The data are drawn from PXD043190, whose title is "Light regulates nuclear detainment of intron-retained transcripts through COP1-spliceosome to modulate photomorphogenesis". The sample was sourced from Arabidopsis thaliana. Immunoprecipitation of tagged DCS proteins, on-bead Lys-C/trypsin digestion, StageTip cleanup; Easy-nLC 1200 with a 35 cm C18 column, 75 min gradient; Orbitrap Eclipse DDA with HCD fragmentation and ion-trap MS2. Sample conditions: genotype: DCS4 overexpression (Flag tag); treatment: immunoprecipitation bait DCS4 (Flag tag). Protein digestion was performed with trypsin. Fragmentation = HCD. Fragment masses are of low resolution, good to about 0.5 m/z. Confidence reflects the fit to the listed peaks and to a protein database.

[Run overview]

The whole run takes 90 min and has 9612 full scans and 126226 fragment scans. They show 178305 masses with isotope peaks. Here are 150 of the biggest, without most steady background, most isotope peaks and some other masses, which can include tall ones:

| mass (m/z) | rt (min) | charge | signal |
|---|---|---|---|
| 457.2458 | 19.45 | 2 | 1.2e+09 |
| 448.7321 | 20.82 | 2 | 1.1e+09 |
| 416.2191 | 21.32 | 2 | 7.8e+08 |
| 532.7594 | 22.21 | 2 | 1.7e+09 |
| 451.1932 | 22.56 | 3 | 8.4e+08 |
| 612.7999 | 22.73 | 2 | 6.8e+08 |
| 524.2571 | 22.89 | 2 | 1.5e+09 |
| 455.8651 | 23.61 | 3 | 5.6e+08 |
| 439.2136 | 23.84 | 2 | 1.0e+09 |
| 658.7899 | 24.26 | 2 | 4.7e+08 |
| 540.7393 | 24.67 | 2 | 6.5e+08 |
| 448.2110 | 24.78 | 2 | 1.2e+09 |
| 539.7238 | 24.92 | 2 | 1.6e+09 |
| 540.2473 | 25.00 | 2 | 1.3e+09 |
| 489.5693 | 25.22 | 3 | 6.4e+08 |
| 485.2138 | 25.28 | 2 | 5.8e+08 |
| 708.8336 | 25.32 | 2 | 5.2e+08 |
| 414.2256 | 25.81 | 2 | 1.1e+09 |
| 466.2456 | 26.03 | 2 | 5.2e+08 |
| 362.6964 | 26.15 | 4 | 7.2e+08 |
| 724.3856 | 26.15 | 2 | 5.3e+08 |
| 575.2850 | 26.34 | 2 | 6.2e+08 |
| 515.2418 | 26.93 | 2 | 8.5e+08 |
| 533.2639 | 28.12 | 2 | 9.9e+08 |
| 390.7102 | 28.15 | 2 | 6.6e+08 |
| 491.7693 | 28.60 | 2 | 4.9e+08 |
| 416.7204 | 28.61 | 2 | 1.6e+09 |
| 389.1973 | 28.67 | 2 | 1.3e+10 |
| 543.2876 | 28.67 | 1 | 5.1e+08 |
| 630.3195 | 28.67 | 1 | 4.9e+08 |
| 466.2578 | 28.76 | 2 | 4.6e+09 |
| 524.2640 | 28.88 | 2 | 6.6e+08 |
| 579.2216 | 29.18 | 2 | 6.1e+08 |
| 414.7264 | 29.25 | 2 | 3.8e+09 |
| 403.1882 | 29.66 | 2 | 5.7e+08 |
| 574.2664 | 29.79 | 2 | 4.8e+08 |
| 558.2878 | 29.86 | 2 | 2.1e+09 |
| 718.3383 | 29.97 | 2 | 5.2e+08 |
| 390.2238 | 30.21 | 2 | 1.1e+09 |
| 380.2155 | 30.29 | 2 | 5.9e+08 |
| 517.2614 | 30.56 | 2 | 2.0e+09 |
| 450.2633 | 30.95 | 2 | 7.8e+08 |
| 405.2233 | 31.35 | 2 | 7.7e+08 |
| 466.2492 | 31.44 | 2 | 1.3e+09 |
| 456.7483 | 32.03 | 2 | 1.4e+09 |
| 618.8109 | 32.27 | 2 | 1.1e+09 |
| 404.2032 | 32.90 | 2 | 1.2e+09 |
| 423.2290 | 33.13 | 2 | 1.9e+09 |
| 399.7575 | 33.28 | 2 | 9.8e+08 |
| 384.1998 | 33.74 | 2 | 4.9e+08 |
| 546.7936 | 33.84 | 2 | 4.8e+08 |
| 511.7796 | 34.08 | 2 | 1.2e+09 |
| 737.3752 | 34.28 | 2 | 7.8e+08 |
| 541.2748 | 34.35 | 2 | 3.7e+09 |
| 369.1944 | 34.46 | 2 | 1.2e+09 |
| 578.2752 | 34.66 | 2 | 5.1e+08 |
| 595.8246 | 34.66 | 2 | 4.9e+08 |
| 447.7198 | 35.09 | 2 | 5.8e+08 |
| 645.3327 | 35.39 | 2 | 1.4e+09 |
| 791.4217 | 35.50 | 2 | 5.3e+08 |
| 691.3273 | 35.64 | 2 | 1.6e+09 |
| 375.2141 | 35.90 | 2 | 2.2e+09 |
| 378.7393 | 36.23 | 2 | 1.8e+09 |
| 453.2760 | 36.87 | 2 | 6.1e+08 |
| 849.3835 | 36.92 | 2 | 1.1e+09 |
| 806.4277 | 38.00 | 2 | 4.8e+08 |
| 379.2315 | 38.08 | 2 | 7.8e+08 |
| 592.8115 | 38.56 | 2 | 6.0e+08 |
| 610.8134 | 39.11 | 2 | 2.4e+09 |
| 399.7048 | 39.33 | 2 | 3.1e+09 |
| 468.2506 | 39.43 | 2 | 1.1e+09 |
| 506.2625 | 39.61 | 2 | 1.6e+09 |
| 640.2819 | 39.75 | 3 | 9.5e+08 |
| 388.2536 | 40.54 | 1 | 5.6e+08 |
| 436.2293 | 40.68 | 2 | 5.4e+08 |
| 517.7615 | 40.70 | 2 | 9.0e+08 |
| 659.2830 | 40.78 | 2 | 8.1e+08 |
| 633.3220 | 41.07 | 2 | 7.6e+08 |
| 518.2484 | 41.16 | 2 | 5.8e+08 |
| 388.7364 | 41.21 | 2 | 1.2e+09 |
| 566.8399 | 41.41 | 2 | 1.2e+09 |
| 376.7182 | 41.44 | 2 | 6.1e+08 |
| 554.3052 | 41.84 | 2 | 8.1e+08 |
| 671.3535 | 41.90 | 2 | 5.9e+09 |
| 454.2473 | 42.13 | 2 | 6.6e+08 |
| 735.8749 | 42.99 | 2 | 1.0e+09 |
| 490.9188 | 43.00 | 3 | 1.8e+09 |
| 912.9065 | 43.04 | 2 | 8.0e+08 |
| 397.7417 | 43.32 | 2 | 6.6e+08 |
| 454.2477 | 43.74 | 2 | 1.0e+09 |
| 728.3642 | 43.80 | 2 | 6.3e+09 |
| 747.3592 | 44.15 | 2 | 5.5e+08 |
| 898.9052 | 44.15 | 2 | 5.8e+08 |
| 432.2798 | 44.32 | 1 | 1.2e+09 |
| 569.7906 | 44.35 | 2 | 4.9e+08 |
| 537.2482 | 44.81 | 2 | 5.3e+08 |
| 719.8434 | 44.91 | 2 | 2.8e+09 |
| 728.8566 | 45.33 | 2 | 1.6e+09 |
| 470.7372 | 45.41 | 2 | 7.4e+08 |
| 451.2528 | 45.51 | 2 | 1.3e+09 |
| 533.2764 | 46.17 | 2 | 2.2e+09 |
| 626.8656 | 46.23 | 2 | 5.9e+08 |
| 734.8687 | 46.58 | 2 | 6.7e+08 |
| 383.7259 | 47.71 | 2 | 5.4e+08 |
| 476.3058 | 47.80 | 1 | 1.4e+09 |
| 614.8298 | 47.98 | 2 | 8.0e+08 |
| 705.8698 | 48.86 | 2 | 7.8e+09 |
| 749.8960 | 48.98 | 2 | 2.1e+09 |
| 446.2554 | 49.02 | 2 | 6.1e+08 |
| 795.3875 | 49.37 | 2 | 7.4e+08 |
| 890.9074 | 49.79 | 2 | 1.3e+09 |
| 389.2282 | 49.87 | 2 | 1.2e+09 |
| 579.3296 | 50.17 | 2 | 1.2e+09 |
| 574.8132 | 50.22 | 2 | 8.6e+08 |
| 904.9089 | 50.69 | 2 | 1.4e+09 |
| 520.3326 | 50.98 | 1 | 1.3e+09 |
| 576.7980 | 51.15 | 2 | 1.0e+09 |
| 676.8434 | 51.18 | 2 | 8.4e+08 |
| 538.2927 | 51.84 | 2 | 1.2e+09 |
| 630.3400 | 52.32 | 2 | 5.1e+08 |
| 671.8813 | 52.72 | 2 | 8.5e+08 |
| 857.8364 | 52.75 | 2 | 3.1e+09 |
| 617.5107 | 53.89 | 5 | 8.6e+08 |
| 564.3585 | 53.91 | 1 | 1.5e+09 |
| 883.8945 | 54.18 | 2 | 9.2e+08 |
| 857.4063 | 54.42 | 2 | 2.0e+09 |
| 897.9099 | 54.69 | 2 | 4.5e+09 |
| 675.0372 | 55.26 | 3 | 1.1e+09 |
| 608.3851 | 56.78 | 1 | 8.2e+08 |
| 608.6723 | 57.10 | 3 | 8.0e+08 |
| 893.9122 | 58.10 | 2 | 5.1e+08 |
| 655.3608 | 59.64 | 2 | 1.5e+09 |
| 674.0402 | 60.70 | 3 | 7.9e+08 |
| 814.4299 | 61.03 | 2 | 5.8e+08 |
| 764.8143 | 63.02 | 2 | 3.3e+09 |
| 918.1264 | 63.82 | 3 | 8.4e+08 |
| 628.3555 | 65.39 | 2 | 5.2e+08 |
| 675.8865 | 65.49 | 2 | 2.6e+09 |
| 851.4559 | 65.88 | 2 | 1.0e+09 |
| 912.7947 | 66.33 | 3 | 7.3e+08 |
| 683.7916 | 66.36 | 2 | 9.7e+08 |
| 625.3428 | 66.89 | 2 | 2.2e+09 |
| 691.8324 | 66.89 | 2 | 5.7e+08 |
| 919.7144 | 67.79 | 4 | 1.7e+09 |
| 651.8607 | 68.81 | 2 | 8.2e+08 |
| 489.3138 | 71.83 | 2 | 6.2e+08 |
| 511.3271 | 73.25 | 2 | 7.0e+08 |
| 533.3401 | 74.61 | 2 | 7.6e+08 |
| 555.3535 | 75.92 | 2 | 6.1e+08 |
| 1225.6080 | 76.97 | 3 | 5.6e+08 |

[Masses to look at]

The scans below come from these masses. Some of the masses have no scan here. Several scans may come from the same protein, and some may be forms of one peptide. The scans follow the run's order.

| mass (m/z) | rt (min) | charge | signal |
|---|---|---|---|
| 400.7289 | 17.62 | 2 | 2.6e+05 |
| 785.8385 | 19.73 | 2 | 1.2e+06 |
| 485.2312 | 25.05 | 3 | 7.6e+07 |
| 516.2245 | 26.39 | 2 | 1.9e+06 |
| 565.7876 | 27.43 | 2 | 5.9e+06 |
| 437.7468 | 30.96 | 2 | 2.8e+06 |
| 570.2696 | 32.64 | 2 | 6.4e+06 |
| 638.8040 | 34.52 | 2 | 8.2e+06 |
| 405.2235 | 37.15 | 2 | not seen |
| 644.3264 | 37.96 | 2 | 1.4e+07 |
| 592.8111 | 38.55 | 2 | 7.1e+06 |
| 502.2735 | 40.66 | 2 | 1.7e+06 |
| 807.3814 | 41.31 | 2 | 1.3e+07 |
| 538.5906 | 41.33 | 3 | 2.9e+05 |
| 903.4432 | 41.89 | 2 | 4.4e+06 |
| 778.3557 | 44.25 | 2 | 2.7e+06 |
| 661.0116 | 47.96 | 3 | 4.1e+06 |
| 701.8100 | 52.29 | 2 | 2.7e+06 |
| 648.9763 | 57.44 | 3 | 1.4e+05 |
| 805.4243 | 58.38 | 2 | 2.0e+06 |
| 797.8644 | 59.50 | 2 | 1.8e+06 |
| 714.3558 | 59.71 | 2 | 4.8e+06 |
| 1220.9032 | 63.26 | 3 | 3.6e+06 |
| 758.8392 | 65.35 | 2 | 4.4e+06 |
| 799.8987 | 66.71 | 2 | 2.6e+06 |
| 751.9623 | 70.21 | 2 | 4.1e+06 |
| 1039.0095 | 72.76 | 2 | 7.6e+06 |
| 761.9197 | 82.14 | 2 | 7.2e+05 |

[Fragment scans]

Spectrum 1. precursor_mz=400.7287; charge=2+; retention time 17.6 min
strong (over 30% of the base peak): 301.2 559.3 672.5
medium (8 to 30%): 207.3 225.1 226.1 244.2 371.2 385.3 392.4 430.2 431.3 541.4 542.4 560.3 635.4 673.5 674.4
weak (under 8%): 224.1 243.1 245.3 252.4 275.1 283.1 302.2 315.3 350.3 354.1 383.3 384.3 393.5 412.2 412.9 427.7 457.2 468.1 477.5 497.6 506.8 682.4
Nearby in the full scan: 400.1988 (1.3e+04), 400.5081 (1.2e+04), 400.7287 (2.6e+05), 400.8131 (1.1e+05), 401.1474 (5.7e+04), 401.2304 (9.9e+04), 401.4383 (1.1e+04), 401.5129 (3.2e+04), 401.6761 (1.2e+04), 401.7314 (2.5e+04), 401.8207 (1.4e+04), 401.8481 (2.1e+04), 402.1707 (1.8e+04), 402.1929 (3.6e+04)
Matches:
1) KLEEGPK | confident, 99%
Matched peaks: 225.1 [b2-NH3], 244.2 [y2], 301.2 [y3], 371.2 [b3], 412.2 [y4-H2O], 430.2 [y4], 541.4 [y5-H2O], 559.3 [y5], 560.3 [y5 M+1], 672.5 [y6], 673.5 [y6 M+1]

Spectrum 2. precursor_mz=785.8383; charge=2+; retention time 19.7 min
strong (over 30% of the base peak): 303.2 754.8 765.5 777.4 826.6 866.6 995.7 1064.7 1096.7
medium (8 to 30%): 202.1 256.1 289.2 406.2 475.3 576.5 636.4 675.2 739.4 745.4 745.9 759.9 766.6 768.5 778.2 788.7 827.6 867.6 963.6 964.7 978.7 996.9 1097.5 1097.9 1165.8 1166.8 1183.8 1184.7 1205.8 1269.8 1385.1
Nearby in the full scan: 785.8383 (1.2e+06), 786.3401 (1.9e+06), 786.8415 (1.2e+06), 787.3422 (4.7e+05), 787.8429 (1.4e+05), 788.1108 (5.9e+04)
Matches:
1) VSSNSTETEDDSATK | confident, 99%
Matched peaks: 475.3 [b5], 576.5 [b6], 636.4 [y6], 765.5 [y7], 766.6 [y7 M+1], 788.7 [b8-H2O], 866.6 [y8], 867.6 [y8 M+1], 995.7 [y9], 1096.7 [y10], 1183.8 [y11]

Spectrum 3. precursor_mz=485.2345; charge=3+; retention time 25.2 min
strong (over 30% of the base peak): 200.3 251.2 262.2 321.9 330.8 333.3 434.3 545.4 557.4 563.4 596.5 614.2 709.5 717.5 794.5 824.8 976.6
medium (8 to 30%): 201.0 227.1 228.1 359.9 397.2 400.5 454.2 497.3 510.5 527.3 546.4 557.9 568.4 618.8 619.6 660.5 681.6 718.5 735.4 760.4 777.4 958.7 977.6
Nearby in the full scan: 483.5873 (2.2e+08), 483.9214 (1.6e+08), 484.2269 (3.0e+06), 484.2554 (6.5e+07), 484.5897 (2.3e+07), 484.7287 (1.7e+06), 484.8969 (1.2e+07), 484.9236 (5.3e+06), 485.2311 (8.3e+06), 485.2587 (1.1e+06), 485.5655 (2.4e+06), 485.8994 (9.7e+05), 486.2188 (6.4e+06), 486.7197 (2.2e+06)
Matches:
1) NIIHGSDGPETAKD | confident, 99%
Matched peaks: 200.3 [a2], 228.1 [b2], 262.2 [y2], 330.8 [y6++], 333.3 [y3], 434.3 [y4], 557.4 [y11++], 563.4 [y5], 614.2 [y12++], 660.5 [y6], 717.5 [y7], 718.5 [y7 M+1], 794.5 [b8], 976.6 [y10], 977.6 [y10 M+1]

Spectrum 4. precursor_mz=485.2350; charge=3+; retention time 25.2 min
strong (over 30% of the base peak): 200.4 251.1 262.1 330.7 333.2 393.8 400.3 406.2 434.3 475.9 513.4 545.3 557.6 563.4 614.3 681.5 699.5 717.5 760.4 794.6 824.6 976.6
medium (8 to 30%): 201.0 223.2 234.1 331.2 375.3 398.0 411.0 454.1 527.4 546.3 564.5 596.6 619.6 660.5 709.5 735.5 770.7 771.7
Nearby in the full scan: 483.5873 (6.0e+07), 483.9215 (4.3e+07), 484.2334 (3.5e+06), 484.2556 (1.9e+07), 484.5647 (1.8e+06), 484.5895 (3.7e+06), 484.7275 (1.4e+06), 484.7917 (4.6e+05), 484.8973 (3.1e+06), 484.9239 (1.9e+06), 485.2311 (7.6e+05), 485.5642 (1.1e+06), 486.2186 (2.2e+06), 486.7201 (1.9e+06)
Same precursor as scan 3 and at about the same time. Shared peaks include that scan's y3, y4, y5, y6, y7, y10, y11++ and y12++.
Matches:
1) NIIHGSDGPETAKD | confident, 99%
Matched peaks: 200.4 [a2], 262.1 [y2], 333.2 [y3], 398.0 [b8++], 434.3 [y4], 557.6 [y11++], 563.4 [y5], 564.5 [y5 M+1], 614.3 [y12++], 660.5 [y6], 717.5 [y7], 794.6 [b8], 976.6 [y10]

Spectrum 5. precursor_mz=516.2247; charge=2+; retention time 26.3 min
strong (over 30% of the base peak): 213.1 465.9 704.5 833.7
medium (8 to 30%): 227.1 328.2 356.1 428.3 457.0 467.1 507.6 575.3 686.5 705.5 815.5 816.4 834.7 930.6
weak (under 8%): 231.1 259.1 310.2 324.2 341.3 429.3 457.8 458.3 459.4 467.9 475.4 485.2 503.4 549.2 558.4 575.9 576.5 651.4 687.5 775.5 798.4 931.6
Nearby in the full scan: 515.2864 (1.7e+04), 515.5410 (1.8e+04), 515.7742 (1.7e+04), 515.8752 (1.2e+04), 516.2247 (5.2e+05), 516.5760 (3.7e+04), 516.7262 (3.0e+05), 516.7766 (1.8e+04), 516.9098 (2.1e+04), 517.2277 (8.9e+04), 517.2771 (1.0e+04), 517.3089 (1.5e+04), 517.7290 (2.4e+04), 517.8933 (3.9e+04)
Matches:
1) TPEEFSQGH | confident, 99%
Matched peaks: 213.1 [y2], 310.2 [b3-H2O], 324.2 [y3-NH3], 328.2 [b3], 341.3 [y3], 428.3 [y4], 457.0 [y8-H2O++], 465.9 [y8++], 507.6 [parent-H2O++], 558.4 [y5-NH3], 575.3 [y5], 704.5 [y6], 705.5 [y6 M+1], 815.5 [y7-H2O], 833.7 [y7], 834.7 [y7 M+1], 930.6 [y8], 931.6 [y8 M+1]

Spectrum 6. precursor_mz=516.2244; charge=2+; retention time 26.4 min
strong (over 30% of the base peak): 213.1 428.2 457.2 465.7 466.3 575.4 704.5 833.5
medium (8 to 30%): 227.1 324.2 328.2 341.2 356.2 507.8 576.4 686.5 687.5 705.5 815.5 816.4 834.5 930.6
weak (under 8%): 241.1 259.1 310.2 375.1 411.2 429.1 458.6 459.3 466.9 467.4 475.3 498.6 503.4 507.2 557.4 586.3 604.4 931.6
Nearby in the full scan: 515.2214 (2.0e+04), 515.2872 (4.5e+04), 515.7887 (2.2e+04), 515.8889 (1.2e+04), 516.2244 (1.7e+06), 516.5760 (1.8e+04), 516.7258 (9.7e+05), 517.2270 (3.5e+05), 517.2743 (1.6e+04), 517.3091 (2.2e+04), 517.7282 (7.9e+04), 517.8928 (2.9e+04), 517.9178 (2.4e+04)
The same precursor as scan 5 and at about the same time. Recurring here: that scan's y2, y3, y4, y5, y6, y7, y8 and y8++.
Matches:
1) TPEEFSQGH | confident, 99%
Matched peaks: 213.1 [y2], 310.2 [b3-H2O], 324.2 [y3-NH3], 328.2 [b3], 341.2 [y3], 411.2 [y4-NH3], 428.2 [y4], 429.1 [y4 M+1], 457.2 [b4], 465.7 [y8++], 507.2 [parent-H2O++], 557.4 [y5-H2O], 575.4 [y5], 576.4 [y5 M+1], 586.3 [b5-H2O], 604.4 [b5], 704.5 [y6], 705.5 [y6 M+1], 815.5 [y7-H2O], 833.5 [y7], 834.5 [y7 M+1], 930.6 [y8], 931.6 [y8 M+1]

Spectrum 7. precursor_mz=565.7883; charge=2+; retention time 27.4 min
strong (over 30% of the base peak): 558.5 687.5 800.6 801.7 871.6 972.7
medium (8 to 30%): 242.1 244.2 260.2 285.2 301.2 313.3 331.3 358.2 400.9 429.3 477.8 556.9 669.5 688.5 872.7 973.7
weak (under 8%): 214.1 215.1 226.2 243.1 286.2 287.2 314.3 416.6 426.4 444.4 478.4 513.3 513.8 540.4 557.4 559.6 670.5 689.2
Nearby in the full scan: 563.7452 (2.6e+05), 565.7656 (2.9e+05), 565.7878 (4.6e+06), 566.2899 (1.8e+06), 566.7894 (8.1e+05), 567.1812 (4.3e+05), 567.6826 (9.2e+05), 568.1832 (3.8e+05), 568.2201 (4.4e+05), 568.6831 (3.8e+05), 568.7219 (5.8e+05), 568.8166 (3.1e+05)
Matches:
1) SATAIEEAGGPK | confident, 99%
Matched peaks: 226.2 [y2-H2O], 242.1 [b3-H2O], 244.2 [y2], 260.2 [b3], 301.2 [y3], 313.3 [b4-H2O], 331.3 [b4], 358.2 [y4], 400.9 [y8++], 426.4 [b5-H2O], 429.3 [y5], 444.4 [b5], 540.4 [y6-H2O], 556.9 [parent-H2O++], 558.5 [y6], 559.6 [y6 M+1], 669.5 [y7-H2O], 687.5 [y7], 688.5 [y7 M+1], 800.6 [y8], 801.7 [y8 M+1], 871.6 [y9], 872.7 [y9 M+1], 972.7 [y10], 973.7 [y10 M+1]

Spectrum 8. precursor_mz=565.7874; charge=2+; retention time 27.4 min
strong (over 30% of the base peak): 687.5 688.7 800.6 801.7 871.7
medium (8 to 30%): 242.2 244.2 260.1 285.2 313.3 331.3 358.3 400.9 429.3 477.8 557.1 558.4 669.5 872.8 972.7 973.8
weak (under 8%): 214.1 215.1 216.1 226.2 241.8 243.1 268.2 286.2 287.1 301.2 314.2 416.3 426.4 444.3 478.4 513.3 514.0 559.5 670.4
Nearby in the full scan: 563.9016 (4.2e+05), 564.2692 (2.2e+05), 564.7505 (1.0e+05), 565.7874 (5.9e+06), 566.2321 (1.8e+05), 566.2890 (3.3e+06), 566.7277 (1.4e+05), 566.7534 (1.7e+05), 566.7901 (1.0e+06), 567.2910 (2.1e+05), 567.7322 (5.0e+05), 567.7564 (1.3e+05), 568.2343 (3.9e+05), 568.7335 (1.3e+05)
The same precursor as scan 7 and at about the same time. The peaks in common include that scan's y4, y5, y6, y7, y8, y8++, y9 and y10.
Matches:
1) SATAIEEAGGPK | confident, 99%
Matched peaks: 226.2 [y2-H2O], 242.2 [b3-H2O], 244.2 [y2], 260.1 [b3], 301.2 [y3], 313.3 [b4-H2O], 331.3 [b4], 358.3 [y4], 400.9 [y8++], 416.3 [a5], 426.4 [b5-H2O], 429.3 [y5], 444.3 [b5], 477.8 [y10-H2O++], 557.1 [parent-H2O++], 558.4 [y6], 559.5 [y6 M+1], 669.5 [y7-H2O], 687.5 [y7], 800.6 [y8], 801.7 [y8 M+1], 871.7 [y9], 872.8 [y9 M+1], 972.7 [y10], 973.8 [y10 M+1]

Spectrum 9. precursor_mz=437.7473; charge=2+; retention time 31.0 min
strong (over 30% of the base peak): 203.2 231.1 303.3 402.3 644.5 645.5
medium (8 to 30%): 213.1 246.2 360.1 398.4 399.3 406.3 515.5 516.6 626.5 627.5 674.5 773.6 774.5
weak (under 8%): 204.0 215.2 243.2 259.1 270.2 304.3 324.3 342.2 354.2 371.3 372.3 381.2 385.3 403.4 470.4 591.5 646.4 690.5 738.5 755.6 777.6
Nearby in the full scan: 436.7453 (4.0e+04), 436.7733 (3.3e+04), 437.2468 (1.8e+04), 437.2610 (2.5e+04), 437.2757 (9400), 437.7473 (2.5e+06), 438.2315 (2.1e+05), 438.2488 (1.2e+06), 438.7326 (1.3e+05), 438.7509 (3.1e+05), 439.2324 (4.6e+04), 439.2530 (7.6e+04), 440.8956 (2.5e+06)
Matches:
1) TEEIVGVK | confident, 99%
Matched peaks: 203.2 [a2], 213.1 [b2-H2O], 231.1 [b2], 246.2 [y2], 303.3 [y3], 342.2 [b3-H2O], 360.1 [b3], 385.3 [y4-NH3], 402.3 [y4], 403.4 [y4 M+1], 515.5 [y5], 516.6 [y5 M+1], 626.5 [y6-H2O], 644.5 [y6], 645.5 [y6 M+1], 755.6 [y7-H2O], 773.6 [y7], 774.5 [y7 M+1]

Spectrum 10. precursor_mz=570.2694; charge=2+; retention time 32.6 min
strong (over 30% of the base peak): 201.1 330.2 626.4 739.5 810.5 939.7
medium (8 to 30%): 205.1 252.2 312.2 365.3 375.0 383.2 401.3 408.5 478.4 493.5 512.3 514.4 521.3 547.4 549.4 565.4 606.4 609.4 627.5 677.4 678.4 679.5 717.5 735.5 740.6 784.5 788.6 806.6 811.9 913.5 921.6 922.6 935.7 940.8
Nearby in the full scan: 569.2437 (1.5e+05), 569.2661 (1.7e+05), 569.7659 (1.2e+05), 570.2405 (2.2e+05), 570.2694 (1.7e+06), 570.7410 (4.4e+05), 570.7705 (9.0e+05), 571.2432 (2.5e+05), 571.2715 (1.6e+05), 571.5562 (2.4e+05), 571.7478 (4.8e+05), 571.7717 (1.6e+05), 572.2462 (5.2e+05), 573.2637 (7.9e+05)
Matches:
1) AEEAINHLGAD | confident, 99%
Matched peaks: 201.1 [b2], 205.1 [y2], 312.2 [b3-H2O], 330.2 [b3], 401.3 [b4], 512.3 [y5], 514.4 [b5], 609.4 [y6-NH3], 626.4 [y6], 627.5 [y6 M+1], 739.5 [y7], 740.6 [y7 M+1], 810.5 [y8], 935.7 [b9], 939.7 [y9], 940.8 [y9 M+1]

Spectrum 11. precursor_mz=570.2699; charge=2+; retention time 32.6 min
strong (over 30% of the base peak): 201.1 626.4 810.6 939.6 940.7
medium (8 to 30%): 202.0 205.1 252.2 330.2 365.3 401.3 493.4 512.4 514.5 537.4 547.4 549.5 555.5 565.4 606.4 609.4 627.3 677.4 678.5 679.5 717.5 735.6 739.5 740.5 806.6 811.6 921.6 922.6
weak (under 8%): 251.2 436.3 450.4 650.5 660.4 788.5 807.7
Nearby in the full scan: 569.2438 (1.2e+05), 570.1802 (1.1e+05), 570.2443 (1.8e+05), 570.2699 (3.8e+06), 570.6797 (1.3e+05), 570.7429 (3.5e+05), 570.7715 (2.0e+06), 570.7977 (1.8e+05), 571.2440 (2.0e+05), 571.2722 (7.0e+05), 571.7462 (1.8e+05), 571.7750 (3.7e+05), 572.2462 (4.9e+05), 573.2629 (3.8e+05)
The same precursor as scan 10 and at about the same time. Recurring here: scan 10's b4, b5, y2, y5, y6, y7, y8 and y9.
Matches:
1) AEEAINHLGAD | confident, 99%
Matched peaks: 201.1 [b2], 205.1 [y2], 330.2 [b3], 401.3 [b4], 512.4 [y5], 514.5 [b5], 609.4 [y6-NH3], 626.4 [y6], 627.3 [y6 M+1], 739.5 [y7], 740.5 [y7 M+1], 810.6 [y8], 811.6 [y8 M+1], 921.6 [y9-H2O], 922.6 [y9-H2O M+1], 939.6 [y9], 940.7 [y9 M+1]

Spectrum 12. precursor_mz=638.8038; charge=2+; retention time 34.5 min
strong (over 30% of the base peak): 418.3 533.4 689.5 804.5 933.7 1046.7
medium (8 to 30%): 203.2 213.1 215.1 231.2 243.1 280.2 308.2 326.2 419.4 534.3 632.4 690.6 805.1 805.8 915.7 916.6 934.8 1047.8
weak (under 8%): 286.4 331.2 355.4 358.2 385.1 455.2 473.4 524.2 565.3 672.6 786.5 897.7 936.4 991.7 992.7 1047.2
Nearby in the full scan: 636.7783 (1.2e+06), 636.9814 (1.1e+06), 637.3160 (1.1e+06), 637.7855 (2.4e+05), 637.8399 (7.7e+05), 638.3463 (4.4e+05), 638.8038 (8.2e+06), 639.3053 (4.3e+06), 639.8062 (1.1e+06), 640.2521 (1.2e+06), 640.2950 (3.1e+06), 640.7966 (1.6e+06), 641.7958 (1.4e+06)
Matches:
1) ETLEDGVDSGVR | confident, 99%
Matched peaks: 203.2 [a2], 213.1 [b2-H2O], 231.2 [b2], 326.2 [b3-H2O], 331.2 [y3], 418.3 [y4], 419.4 [y4 M+1], 455.2 [b4-H2O], 473.4 [b4], 524.2 [y10++], 533.4 [y5], 534.3 [y5 M+1], 632.4 [y6], 672.6 [y7-NH3], 689.5 [y7], 690.6 [y7 M+1], 786.5 [y8-H2O], 804.5 [y8], 933.7 [y9], 934.8 [y9 M+1], 1046.7 [y10]

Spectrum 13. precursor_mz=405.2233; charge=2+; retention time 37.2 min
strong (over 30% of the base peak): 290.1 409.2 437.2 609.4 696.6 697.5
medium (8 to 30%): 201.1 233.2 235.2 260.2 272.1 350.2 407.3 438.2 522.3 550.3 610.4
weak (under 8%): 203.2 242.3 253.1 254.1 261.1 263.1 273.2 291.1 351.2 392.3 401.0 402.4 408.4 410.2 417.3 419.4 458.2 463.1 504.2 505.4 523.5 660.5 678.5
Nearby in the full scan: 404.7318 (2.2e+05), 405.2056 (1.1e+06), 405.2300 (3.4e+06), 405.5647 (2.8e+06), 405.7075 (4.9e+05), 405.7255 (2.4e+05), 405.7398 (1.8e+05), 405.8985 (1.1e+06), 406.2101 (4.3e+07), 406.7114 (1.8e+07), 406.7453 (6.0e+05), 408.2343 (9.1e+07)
Matches:
1) LSSDFIK | possible, 45%
2) ISSDFLK | possible, 45%
The I/L forms fit the peaks equally well.
Matched peaks (top candidate): 201.1 [b2], 242.3 [y2-H2O], 260.2 [y2 or a3], 407.3 [y3], 408.4 [y3 M+1], 505.4 [y4-NH3], 522.3 [y4], 523.5 [y4 M+1], 550.3 [b5], 609.4 [y5], 610.4 [y5 M+1], 678.5 [y6-H2O], 696.6 [y6], 697.5 [y6 M+1]

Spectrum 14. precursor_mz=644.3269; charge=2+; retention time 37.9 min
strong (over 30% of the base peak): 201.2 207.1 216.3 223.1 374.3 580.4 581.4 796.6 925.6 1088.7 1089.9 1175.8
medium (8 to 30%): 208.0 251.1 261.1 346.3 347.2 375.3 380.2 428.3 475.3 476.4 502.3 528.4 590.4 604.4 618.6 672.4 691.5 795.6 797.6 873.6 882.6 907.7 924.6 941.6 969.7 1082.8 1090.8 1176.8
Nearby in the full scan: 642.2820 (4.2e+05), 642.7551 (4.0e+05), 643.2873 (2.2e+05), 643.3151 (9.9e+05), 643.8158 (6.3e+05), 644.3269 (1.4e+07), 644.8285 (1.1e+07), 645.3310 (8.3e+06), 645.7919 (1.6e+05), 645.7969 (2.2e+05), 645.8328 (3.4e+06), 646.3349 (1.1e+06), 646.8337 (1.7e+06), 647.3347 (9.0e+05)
Matches: no peptide assigned

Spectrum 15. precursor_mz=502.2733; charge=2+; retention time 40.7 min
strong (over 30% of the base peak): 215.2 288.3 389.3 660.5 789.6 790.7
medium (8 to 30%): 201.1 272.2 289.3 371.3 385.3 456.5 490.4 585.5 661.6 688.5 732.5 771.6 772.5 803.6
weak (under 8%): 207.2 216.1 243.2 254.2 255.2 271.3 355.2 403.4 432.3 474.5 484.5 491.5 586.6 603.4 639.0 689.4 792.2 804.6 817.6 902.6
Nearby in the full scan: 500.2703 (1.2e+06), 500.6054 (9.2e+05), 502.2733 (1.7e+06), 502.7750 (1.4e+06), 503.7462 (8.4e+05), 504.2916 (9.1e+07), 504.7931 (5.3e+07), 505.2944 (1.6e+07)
Matches:
1) TLEGISDIR | confident, 99%
Matched peaks: 215.2 [b2], 271.3 [y2-NH3], 288.3 [y2], 385.3 [y3-H2O], 403.4 [y3], 490.4 [y4], 491.5 [y4 M+1], 585.5 [y5-H2O], 586.6 [y5-H2O M+1], 603.4 [y5], 660.5 [y6], 661.6 [y6 M+1], 688.5 [a7], 789.6 [y7], 790.7 [y7 M+1], 902.6 [y8]

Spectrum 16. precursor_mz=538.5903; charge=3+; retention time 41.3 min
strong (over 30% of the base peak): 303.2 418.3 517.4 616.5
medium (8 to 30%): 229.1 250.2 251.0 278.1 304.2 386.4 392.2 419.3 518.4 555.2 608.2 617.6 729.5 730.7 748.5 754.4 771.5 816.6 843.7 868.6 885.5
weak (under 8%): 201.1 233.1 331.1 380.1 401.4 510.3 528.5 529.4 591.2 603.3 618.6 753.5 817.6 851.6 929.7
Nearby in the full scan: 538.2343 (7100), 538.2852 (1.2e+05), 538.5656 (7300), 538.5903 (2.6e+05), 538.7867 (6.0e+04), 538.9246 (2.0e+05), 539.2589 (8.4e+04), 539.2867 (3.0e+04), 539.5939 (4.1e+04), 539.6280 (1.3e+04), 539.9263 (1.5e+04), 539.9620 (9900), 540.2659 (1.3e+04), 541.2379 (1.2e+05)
Matches:
1) NYGGYSENIVVDQR | confident, 99%
Matched peaks: 250.2 [a2], 278.1 [b2], 303.2 [y2], 386.4 [b7++], 392.2 [b4], 401.4 [y3-NH3], 418.3 [y3], 419.3 [y3 M+1], 517.4 [y4], 518.4 [y4 M+1], 555.2 [b5], 616.5 [y5], 617.6 [y5 M+1], 729.5 [y6], 753.5 [b7-H2O], 771.5 [b7], 843.7 [y7], 885.5 [b8]

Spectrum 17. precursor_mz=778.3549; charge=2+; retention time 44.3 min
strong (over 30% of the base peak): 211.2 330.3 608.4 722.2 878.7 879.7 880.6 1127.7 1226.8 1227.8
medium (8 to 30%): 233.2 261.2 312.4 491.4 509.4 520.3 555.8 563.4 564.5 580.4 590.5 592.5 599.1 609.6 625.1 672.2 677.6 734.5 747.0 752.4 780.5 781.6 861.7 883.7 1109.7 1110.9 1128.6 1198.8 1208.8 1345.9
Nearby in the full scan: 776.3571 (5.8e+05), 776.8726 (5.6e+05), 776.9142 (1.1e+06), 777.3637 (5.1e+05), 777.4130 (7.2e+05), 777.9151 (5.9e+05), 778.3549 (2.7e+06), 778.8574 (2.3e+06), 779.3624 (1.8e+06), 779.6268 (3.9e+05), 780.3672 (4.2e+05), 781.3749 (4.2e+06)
Matches:
1) EHNGAVSGMEDVPIT | confident, 99%
Matched peaks: 233.2 [y2], 312.4 [y3-H2O], 330.3 [y3], 491.4 [b5-H2O], 509.4 [b5], 564.5 [b11++], 580.4 [a6], 590.5 [b6-H2O], 608.4 [b6], 677.6 [b7-H2O], 734.5 [b8-H2O], 752.4 [b8], 861.7 [y8], 883.7 [b9], 1109.7 [b11-H2O], 1127.7 [b11], 1128.6 [b11 M+1], 1198.8 [a12], 1208.8 [b12-H2O], 1226.8 [b12], 1227.8 [b12 M+1]

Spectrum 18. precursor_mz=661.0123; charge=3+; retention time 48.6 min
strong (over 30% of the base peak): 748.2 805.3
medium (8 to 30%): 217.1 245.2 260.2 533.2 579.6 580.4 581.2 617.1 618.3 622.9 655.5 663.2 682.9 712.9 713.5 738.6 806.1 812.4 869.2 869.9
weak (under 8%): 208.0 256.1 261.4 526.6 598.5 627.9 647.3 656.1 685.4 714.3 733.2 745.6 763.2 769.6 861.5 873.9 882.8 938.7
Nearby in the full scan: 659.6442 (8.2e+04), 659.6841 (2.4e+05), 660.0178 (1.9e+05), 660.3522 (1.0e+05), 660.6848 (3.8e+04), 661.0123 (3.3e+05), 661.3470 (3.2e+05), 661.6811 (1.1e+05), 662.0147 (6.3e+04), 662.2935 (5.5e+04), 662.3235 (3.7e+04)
Matches:
1) DEKNPRPLDEDDIALLK | confident, 99%
Matched peaks: 217.1 [a2], 245.2 [b2], 260.2 [y2], 533.2 [b9++], 622.9 [y16+++], 712.9 [b12++], 748.2 [y13++], 805.3 [y14++ or b14++], 861.5 [b15++], 869.2 [y15++]

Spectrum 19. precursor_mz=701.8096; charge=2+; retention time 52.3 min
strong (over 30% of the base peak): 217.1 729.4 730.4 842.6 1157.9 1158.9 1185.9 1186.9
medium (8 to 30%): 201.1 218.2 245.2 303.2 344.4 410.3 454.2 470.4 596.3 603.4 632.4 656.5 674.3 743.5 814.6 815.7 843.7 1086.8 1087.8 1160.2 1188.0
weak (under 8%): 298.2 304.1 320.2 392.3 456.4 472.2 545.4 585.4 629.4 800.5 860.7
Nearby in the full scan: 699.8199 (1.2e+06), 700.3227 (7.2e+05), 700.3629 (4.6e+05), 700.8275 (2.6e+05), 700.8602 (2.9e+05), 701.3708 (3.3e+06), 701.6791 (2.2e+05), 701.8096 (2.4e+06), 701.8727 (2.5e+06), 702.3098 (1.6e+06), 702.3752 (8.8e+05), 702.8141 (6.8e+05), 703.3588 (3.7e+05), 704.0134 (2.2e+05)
Matches:
1) ESDTGLAPPSQWD | possible, 60%
Matched peaks: 217.1 [b2], 303.2 [y2-NH3], 320.2 [y2], 472.2 [b5-H2O], 585.4 [b6-H2O], 603.4 [b6], 632.4 [y5], 656.5 [b7-H2O], 674.3 [b7], 729.4 [y6], 730.4 [y6 M+1], 743.5 [a8], 800.5 [y7]

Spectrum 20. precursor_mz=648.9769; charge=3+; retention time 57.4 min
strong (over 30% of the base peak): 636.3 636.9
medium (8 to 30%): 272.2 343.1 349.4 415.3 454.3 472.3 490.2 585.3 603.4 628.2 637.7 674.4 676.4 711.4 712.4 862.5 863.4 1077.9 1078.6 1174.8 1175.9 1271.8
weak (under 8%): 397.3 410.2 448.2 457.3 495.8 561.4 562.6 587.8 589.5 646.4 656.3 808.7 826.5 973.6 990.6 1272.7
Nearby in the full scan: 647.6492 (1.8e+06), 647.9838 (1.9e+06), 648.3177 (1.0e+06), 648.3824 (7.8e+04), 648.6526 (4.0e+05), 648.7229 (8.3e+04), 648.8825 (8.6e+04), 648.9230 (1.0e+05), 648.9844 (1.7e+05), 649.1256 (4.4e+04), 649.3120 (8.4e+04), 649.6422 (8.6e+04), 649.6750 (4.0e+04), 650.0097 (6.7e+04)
Matches:
1) ESDTGLAPPSQWDLVSDK | confident, 99%
Matched peaks: 349.4 [y3], 415.3 [b4-H2O], 448.2 [y4], 472.3 [b5-H2O], 490.2 [b5], 495.8 [y8++], 561.4 [y5], 585.3 [b6-H2O], 587.8 [y10++], 603.4 [b6], 636.3 [y11++], 646.4 [a7], 656.3 [b7-H2O], 674.4 [b7], 676.4 [y6], 862.5 [y7], 863.4 [y7 M+1], 973.6 [y8-NH3], 990.6 [y8], 1077.9 [y9], 1174.8 [y10], 1175.9 [y10 M+1], 1271.8 [y11], 1272.7 [y11 M+1]

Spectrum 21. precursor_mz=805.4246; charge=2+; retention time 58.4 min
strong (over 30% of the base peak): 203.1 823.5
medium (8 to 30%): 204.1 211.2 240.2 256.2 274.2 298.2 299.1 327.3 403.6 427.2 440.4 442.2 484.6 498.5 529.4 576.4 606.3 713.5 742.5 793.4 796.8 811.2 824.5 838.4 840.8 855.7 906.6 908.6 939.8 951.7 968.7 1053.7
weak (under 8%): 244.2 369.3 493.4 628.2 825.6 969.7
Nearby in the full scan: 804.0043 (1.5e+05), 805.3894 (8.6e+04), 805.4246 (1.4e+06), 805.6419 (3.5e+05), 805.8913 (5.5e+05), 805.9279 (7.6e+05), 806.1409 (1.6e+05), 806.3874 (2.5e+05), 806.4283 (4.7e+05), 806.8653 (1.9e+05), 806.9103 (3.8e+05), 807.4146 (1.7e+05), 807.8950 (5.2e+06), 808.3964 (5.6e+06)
Matches:
1) AALEQNDILISPAAPS | confident, 99%
Matched peaks: 203.1 [y2], 256.2 [b3], 274.2 [y3], 327.3 [y4-H2O], 442.2 [y5], 529.4 [y6], 742.5 [b7], 796.8 [parent-H2O++], 838.4 [b8-NH3], 855.7 [b8], 968.7 [b9], 969.7 [b9 M+1]

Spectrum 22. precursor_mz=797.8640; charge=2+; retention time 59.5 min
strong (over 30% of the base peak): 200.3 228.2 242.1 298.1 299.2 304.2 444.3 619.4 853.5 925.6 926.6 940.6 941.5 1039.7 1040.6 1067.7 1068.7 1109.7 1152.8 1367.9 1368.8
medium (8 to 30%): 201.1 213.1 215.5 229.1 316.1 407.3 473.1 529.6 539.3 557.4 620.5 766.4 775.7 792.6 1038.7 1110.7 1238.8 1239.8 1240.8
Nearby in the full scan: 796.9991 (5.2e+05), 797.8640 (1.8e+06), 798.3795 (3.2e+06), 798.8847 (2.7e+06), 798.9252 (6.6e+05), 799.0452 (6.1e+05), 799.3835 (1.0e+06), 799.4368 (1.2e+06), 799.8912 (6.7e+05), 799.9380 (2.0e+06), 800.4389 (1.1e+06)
Matches:
1) NIEEAIDEYVDER | confident, 99%
Matched peaks: 200.3 [a2], 228.2 [b2], 304.2 [y2], 529.6 [a5], 539.3 [b5-H2O], 557.4 [b5], 792.6 [y6-H2O], 925.6 [y7], 1038.7 [y8], 1109.7 [y9], 1110.7 [y9 M+1], 1238.8 [y10], 1367.9 [y11]

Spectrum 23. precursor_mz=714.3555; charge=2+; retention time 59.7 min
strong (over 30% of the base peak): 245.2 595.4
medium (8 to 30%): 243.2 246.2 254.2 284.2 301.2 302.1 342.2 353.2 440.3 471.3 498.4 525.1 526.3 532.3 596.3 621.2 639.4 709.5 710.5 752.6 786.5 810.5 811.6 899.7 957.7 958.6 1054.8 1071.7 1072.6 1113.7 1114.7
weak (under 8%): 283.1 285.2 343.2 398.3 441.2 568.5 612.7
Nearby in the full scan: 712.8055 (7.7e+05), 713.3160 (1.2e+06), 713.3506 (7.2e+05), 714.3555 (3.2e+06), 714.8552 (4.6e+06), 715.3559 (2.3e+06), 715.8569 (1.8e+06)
Matches:
1) GIWNFTNPGVVSH | confident, 99%
Matched peaks: 243.2 [y2], 342.2 [y3], 471.3 [b4], 498.4 [y5], 595.4 [y6], 596.3 [y6 M+1], 709.5 [y7], 810.5 [y8], 811.6 [y8 M+1], 957.7 [y9], 1071.7 [y10], 1072.6 [y10 M+1]

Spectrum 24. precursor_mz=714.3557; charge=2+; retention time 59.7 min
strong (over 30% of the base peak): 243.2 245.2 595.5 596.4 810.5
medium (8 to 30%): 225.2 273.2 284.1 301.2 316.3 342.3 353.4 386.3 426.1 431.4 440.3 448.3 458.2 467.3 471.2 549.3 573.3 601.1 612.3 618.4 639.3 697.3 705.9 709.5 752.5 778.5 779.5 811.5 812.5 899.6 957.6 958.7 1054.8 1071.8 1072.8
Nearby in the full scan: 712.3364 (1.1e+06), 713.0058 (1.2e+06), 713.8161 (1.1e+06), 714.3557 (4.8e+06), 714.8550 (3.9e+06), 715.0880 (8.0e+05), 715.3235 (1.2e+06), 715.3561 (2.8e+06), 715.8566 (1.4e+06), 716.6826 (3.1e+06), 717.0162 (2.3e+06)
Same precursor as scan 23 and at about the same time. Recurring here: scan 23's y2, y3, y6, y7, y8, y9 and y10.
Matches:
1) GIWNFTNPGVVSH | confident, 99%
Matched peaks: 225.2 [y2-H2O], 243.2 [y2], 342.3 [y3], 595.5 [y6], 596.4 [y6 M+1], 618.4 [b5], 709.5 [y7], 810.5 [y8], 811.5 [y8 M+1], 957.6 [y9], 958.7 [y9 M+1], 1071.8 [y10], 1072.8 [y10 M+1]

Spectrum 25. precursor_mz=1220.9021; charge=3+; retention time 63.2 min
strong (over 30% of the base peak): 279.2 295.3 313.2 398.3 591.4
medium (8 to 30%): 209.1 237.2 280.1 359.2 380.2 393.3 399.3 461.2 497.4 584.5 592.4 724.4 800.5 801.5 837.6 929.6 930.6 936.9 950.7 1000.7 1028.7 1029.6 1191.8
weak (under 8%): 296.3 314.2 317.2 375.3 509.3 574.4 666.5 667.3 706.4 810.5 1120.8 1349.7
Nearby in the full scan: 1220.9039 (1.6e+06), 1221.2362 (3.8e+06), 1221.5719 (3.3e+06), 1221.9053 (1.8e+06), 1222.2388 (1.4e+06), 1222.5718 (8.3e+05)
Matches:
1) FIHVSTDEVYGETDEDALVGNHEASQLLPTNPY | probable, 90%
Matched peaks: 279.2 [y2], 375.3 [y3-H2O], 380.2 [b3-H2O], 393.3 [y3], 398.3 [b3], 399.3 [b3 M+1], 497.4 [b4], 574.4 [y5-NH3], 584.5 [b5], 591.4 [y5], 592.4 [y5 M+1], 800.5 [b7], 801.5 [b7 M+1], 810.5 [b22+++], 929.6 [b8], 930.6 [b8 M+1], 1000.7 [a9], 1028.7 [b9], 1029.6 [b9 M+1]

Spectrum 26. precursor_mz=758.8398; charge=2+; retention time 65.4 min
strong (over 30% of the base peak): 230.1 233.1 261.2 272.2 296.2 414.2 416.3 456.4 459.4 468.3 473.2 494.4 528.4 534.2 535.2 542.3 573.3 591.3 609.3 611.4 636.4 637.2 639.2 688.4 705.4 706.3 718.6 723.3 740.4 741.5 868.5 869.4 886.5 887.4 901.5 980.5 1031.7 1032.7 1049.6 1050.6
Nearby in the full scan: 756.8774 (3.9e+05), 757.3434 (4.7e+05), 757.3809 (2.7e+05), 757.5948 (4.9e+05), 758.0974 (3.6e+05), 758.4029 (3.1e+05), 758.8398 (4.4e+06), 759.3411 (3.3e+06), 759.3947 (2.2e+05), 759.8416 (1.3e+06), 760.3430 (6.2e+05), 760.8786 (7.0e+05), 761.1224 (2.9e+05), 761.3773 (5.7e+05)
Matches:
1) NDWGYSYYPVVPG | confident, 98%
Matched peaks: 230.1 [b2], 272.2 [y3], 416.3 [b3], 468.3 [y5], 473.2 [b4], 636.4 [b5], 723.3 [b6], 886.5 [b7], 1049.6 [b8], 1050.6 [b8 M+1]

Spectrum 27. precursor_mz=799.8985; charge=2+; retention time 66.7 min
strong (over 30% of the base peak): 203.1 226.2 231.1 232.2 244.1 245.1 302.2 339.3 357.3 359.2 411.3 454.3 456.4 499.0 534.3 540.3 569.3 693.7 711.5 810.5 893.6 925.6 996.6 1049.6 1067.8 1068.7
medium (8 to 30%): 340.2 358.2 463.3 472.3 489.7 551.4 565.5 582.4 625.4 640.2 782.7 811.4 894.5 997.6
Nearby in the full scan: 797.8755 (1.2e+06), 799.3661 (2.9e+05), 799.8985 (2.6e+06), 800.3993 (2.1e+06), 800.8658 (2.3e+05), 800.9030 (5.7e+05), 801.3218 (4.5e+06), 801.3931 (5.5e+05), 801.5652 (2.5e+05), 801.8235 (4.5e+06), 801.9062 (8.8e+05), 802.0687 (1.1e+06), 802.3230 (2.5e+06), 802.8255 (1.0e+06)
Matches:
1) QDLPGALDDAAVTEAL | confident, 99%
Matched peaks: 203.1 [y2], 226.2 [b2-H2O], 244.1 [b2], 339.3 [b3-H2O], 357.3 [b3], 454.3 [b4], 565.5 [b6-NH3], 582.4 [b6], 810.5 [b8], 925.6 [b9], 996.6 [b10], 997.6 [b10 M+1], 1067.8 [b11], 1068.7 [b11 M+1]

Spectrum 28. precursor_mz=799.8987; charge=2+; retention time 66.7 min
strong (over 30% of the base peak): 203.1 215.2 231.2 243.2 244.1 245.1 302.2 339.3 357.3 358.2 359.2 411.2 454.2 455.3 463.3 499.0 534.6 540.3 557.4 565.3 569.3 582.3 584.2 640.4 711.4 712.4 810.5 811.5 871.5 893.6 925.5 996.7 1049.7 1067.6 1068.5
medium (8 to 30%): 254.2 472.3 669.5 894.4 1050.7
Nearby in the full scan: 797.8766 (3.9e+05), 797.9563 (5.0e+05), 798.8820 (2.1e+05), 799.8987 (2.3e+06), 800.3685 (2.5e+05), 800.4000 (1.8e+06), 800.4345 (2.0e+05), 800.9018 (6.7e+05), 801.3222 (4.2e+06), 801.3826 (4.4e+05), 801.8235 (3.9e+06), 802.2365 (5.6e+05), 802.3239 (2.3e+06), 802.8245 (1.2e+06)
The same precursor as scan 27 and at about the same time. Recurring here: scan 27's b3, b4, b6, b8, b9, b10, b11 and y2.
Matches:
1) QDLPGALDDAAVTEAL | confident, 99%
Matched peaks: 203.1 [y2], 244.1 [b2], 339.3 [b3-H2O], 357.3 [b3], 454.2 [b4], 565.3 [b6-NH3], 582.3 [b6], 669.5 [y14-H2O++], 810.5 [b8], 811.5 [b8 M+1], 925.5 [b9], 996.7 [b10], 1067.6 [b11], 1068.5 [b11 M+1]

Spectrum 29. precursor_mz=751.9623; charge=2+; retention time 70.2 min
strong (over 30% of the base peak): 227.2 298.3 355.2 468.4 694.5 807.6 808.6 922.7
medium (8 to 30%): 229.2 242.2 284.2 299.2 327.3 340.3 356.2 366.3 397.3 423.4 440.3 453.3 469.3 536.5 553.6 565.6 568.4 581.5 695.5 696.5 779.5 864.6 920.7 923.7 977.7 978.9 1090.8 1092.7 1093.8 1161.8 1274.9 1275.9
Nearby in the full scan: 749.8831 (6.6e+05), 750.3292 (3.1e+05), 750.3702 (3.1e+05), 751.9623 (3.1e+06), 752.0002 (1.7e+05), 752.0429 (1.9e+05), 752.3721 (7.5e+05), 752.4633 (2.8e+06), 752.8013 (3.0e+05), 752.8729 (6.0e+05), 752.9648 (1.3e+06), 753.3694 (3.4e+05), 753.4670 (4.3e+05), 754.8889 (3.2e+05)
Matches:
1) LIALGLPEKPLELP | confident, 99%
Matched peaks: 227.2 [b2], 229.2 [y2], 298.3 [b3], 340.3 [y3-H2O], 440.3 [a5], 453.3 [y4-H2O], 468.4 [b5], 469.3 [b5 M+1], 553.6 [a6], 568.4 [y5], 581.5 [b6], 694.5 [b13++], 696.5 [y6], 807.6 [b8], 808.6 [b8 M+1], 922.7 [y8], 923.7 [y8 M+1], 1092.7 [y10], 1274.9 [b12], 1275.9 [b12 M+1]

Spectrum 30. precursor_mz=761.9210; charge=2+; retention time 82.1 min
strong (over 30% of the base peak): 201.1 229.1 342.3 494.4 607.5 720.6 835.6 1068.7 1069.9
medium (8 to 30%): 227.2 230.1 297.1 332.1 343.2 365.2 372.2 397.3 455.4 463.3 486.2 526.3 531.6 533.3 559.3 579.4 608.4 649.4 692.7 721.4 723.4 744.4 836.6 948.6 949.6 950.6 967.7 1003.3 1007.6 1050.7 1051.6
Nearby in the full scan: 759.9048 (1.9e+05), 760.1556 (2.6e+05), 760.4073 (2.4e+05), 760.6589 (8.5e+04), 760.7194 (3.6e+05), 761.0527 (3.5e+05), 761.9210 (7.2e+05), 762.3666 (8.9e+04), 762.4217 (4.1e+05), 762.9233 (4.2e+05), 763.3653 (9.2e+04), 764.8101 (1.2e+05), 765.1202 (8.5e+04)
Matches:
1) DIILPPAVEIIDNT | probable, 85%
Matched peaks: 201.1 [a2], 229.1 [b2], 332.1 [y3-NH3], 342.3 [b3], 455.4 [b4], 649.4 [b6], 720.6 [b7], 721.4 [b7 M+1], 948.6 [b9], 1051.6 [y10-NH3], 1068.7 [y10], 1069.9 [y10 M+1]

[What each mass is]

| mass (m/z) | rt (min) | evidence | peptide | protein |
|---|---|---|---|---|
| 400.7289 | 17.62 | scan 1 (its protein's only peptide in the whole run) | KLEEGPK | HMGB2 (or a close relative) (rests on one peptide) |
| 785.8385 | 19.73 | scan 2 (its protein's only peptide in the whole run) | VSSNSTETEDDSATK | hypothetical protein (A0A7G2EMF1) (rests on one peptide) |
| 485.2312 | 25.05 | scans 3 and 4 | NIIHGSDGPETAKD | NDPK3 (or a close relative) |
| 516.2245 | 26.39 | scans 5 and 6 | TPEEFSQGH | STR16 |
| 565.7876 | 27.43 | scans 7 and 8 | SATAIEEAGGPK | APXS |
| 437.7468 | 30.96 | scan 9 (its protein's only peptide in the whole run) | TEEIVGVK | GSTU7 (rests on one peptide) |
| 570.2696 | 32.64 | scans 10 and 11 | AEEAINHLGAD | CAD9 |
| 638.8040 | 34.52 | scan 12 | ETLEDGVDSGVR | GATA |
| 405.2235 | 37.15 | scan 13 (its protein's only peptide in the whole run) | LSSDFIK (I or L uncertain) | Amine oxidase domain-containing protein (A0A654FBA2) (rests on one peptide) |
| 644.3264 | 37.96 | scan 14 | unknown | - |
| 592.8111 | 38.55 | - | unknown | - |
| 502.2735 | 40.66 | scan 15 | TLEGISDIR | GYRA |
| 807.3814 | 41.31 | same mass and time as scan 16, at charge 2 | NYGGYSENIVVDQR | CAD9 |
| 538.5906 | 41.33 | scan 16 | NYGGYSENIVVDQR | CAD9 |
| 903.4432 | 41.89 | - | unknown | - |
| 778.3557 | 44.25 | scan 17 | EHNGAVSGMEDVPIT | FLN2 |
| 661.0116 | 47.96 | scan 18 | DEKNPRPLDEDDIALLK | RPT1A |
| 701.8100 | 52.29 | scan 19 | ESDTGLAPPSQWD (uncertain) | RPT1A, if the peptide is right |
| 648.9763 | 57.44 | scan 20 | ESDTGLAPPSQWDLVSDK | RPT1A |
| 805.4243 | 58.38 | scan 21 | AALEQNDILISPAAPS | GATA |
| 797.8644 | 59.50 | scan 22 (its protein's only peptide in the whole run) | NIEEAIDEYVDER | MO1 (rests on one peptide) |
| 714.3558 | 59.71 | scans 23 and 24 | GIWNFTNPGVVSH | RHM1 (or a close relative) |
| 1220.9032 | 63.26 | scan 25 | FIHVSTDEVYGETDEDALVGNHEASQLLPTNPY | RHM1 |
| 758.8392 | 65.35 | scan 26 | NDWGYSYYPVVPG | CAD9 |
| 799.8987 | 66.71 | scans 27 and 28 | QDLPGALDDAAVTEAL | ARF3 |
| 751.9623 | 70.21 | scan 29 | LIALGLPEKPLELP | CAD9 |
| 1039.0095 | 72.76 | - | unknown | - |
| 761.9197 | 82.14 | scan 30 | DIILPPAVEIIDNT | rpoA |

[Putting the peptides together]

- Scans 10, 11, 16, 26 and 29: 4 peptides of Probable cinnamyl alcohol dehydrogenase 9 (CAD9, P42734). These scans cover residues 59-71, 134-147, 220-230 and 274-287 of its 360 residues.
- Scans 12 and 21: 2 peptides of Glutamyl-tRNA(Gln) amidotransferase subunit A, chloroplastic/mitochondrial (GATA, Q9LI77). These scans cover residues 310-321 and 434-449 of its 537 residues.
- Scans 18 and 20: 2 peptides of 26S proteasome regulatory subunit 7 homolog A (RPT1A, Q9SSB5). These scans cover residues 11-27 and 60-77 of its 426 residues. Scan 19 may belong here too.
- Scans 23, 24 and 25: 2 peptides of Trifunctional UDP-glucose 4,6-dehydratase/UDP-4-keto-6-deoxy-D-glucose 3,5-epimerase/UDP-4-keto-L-rhamnose-reductase RHM1 (RHM1, Q9SYM5). These scans cover residues 127-159 and 589-601 of its 669 residues. 1 of the peptides could also come from a close relative.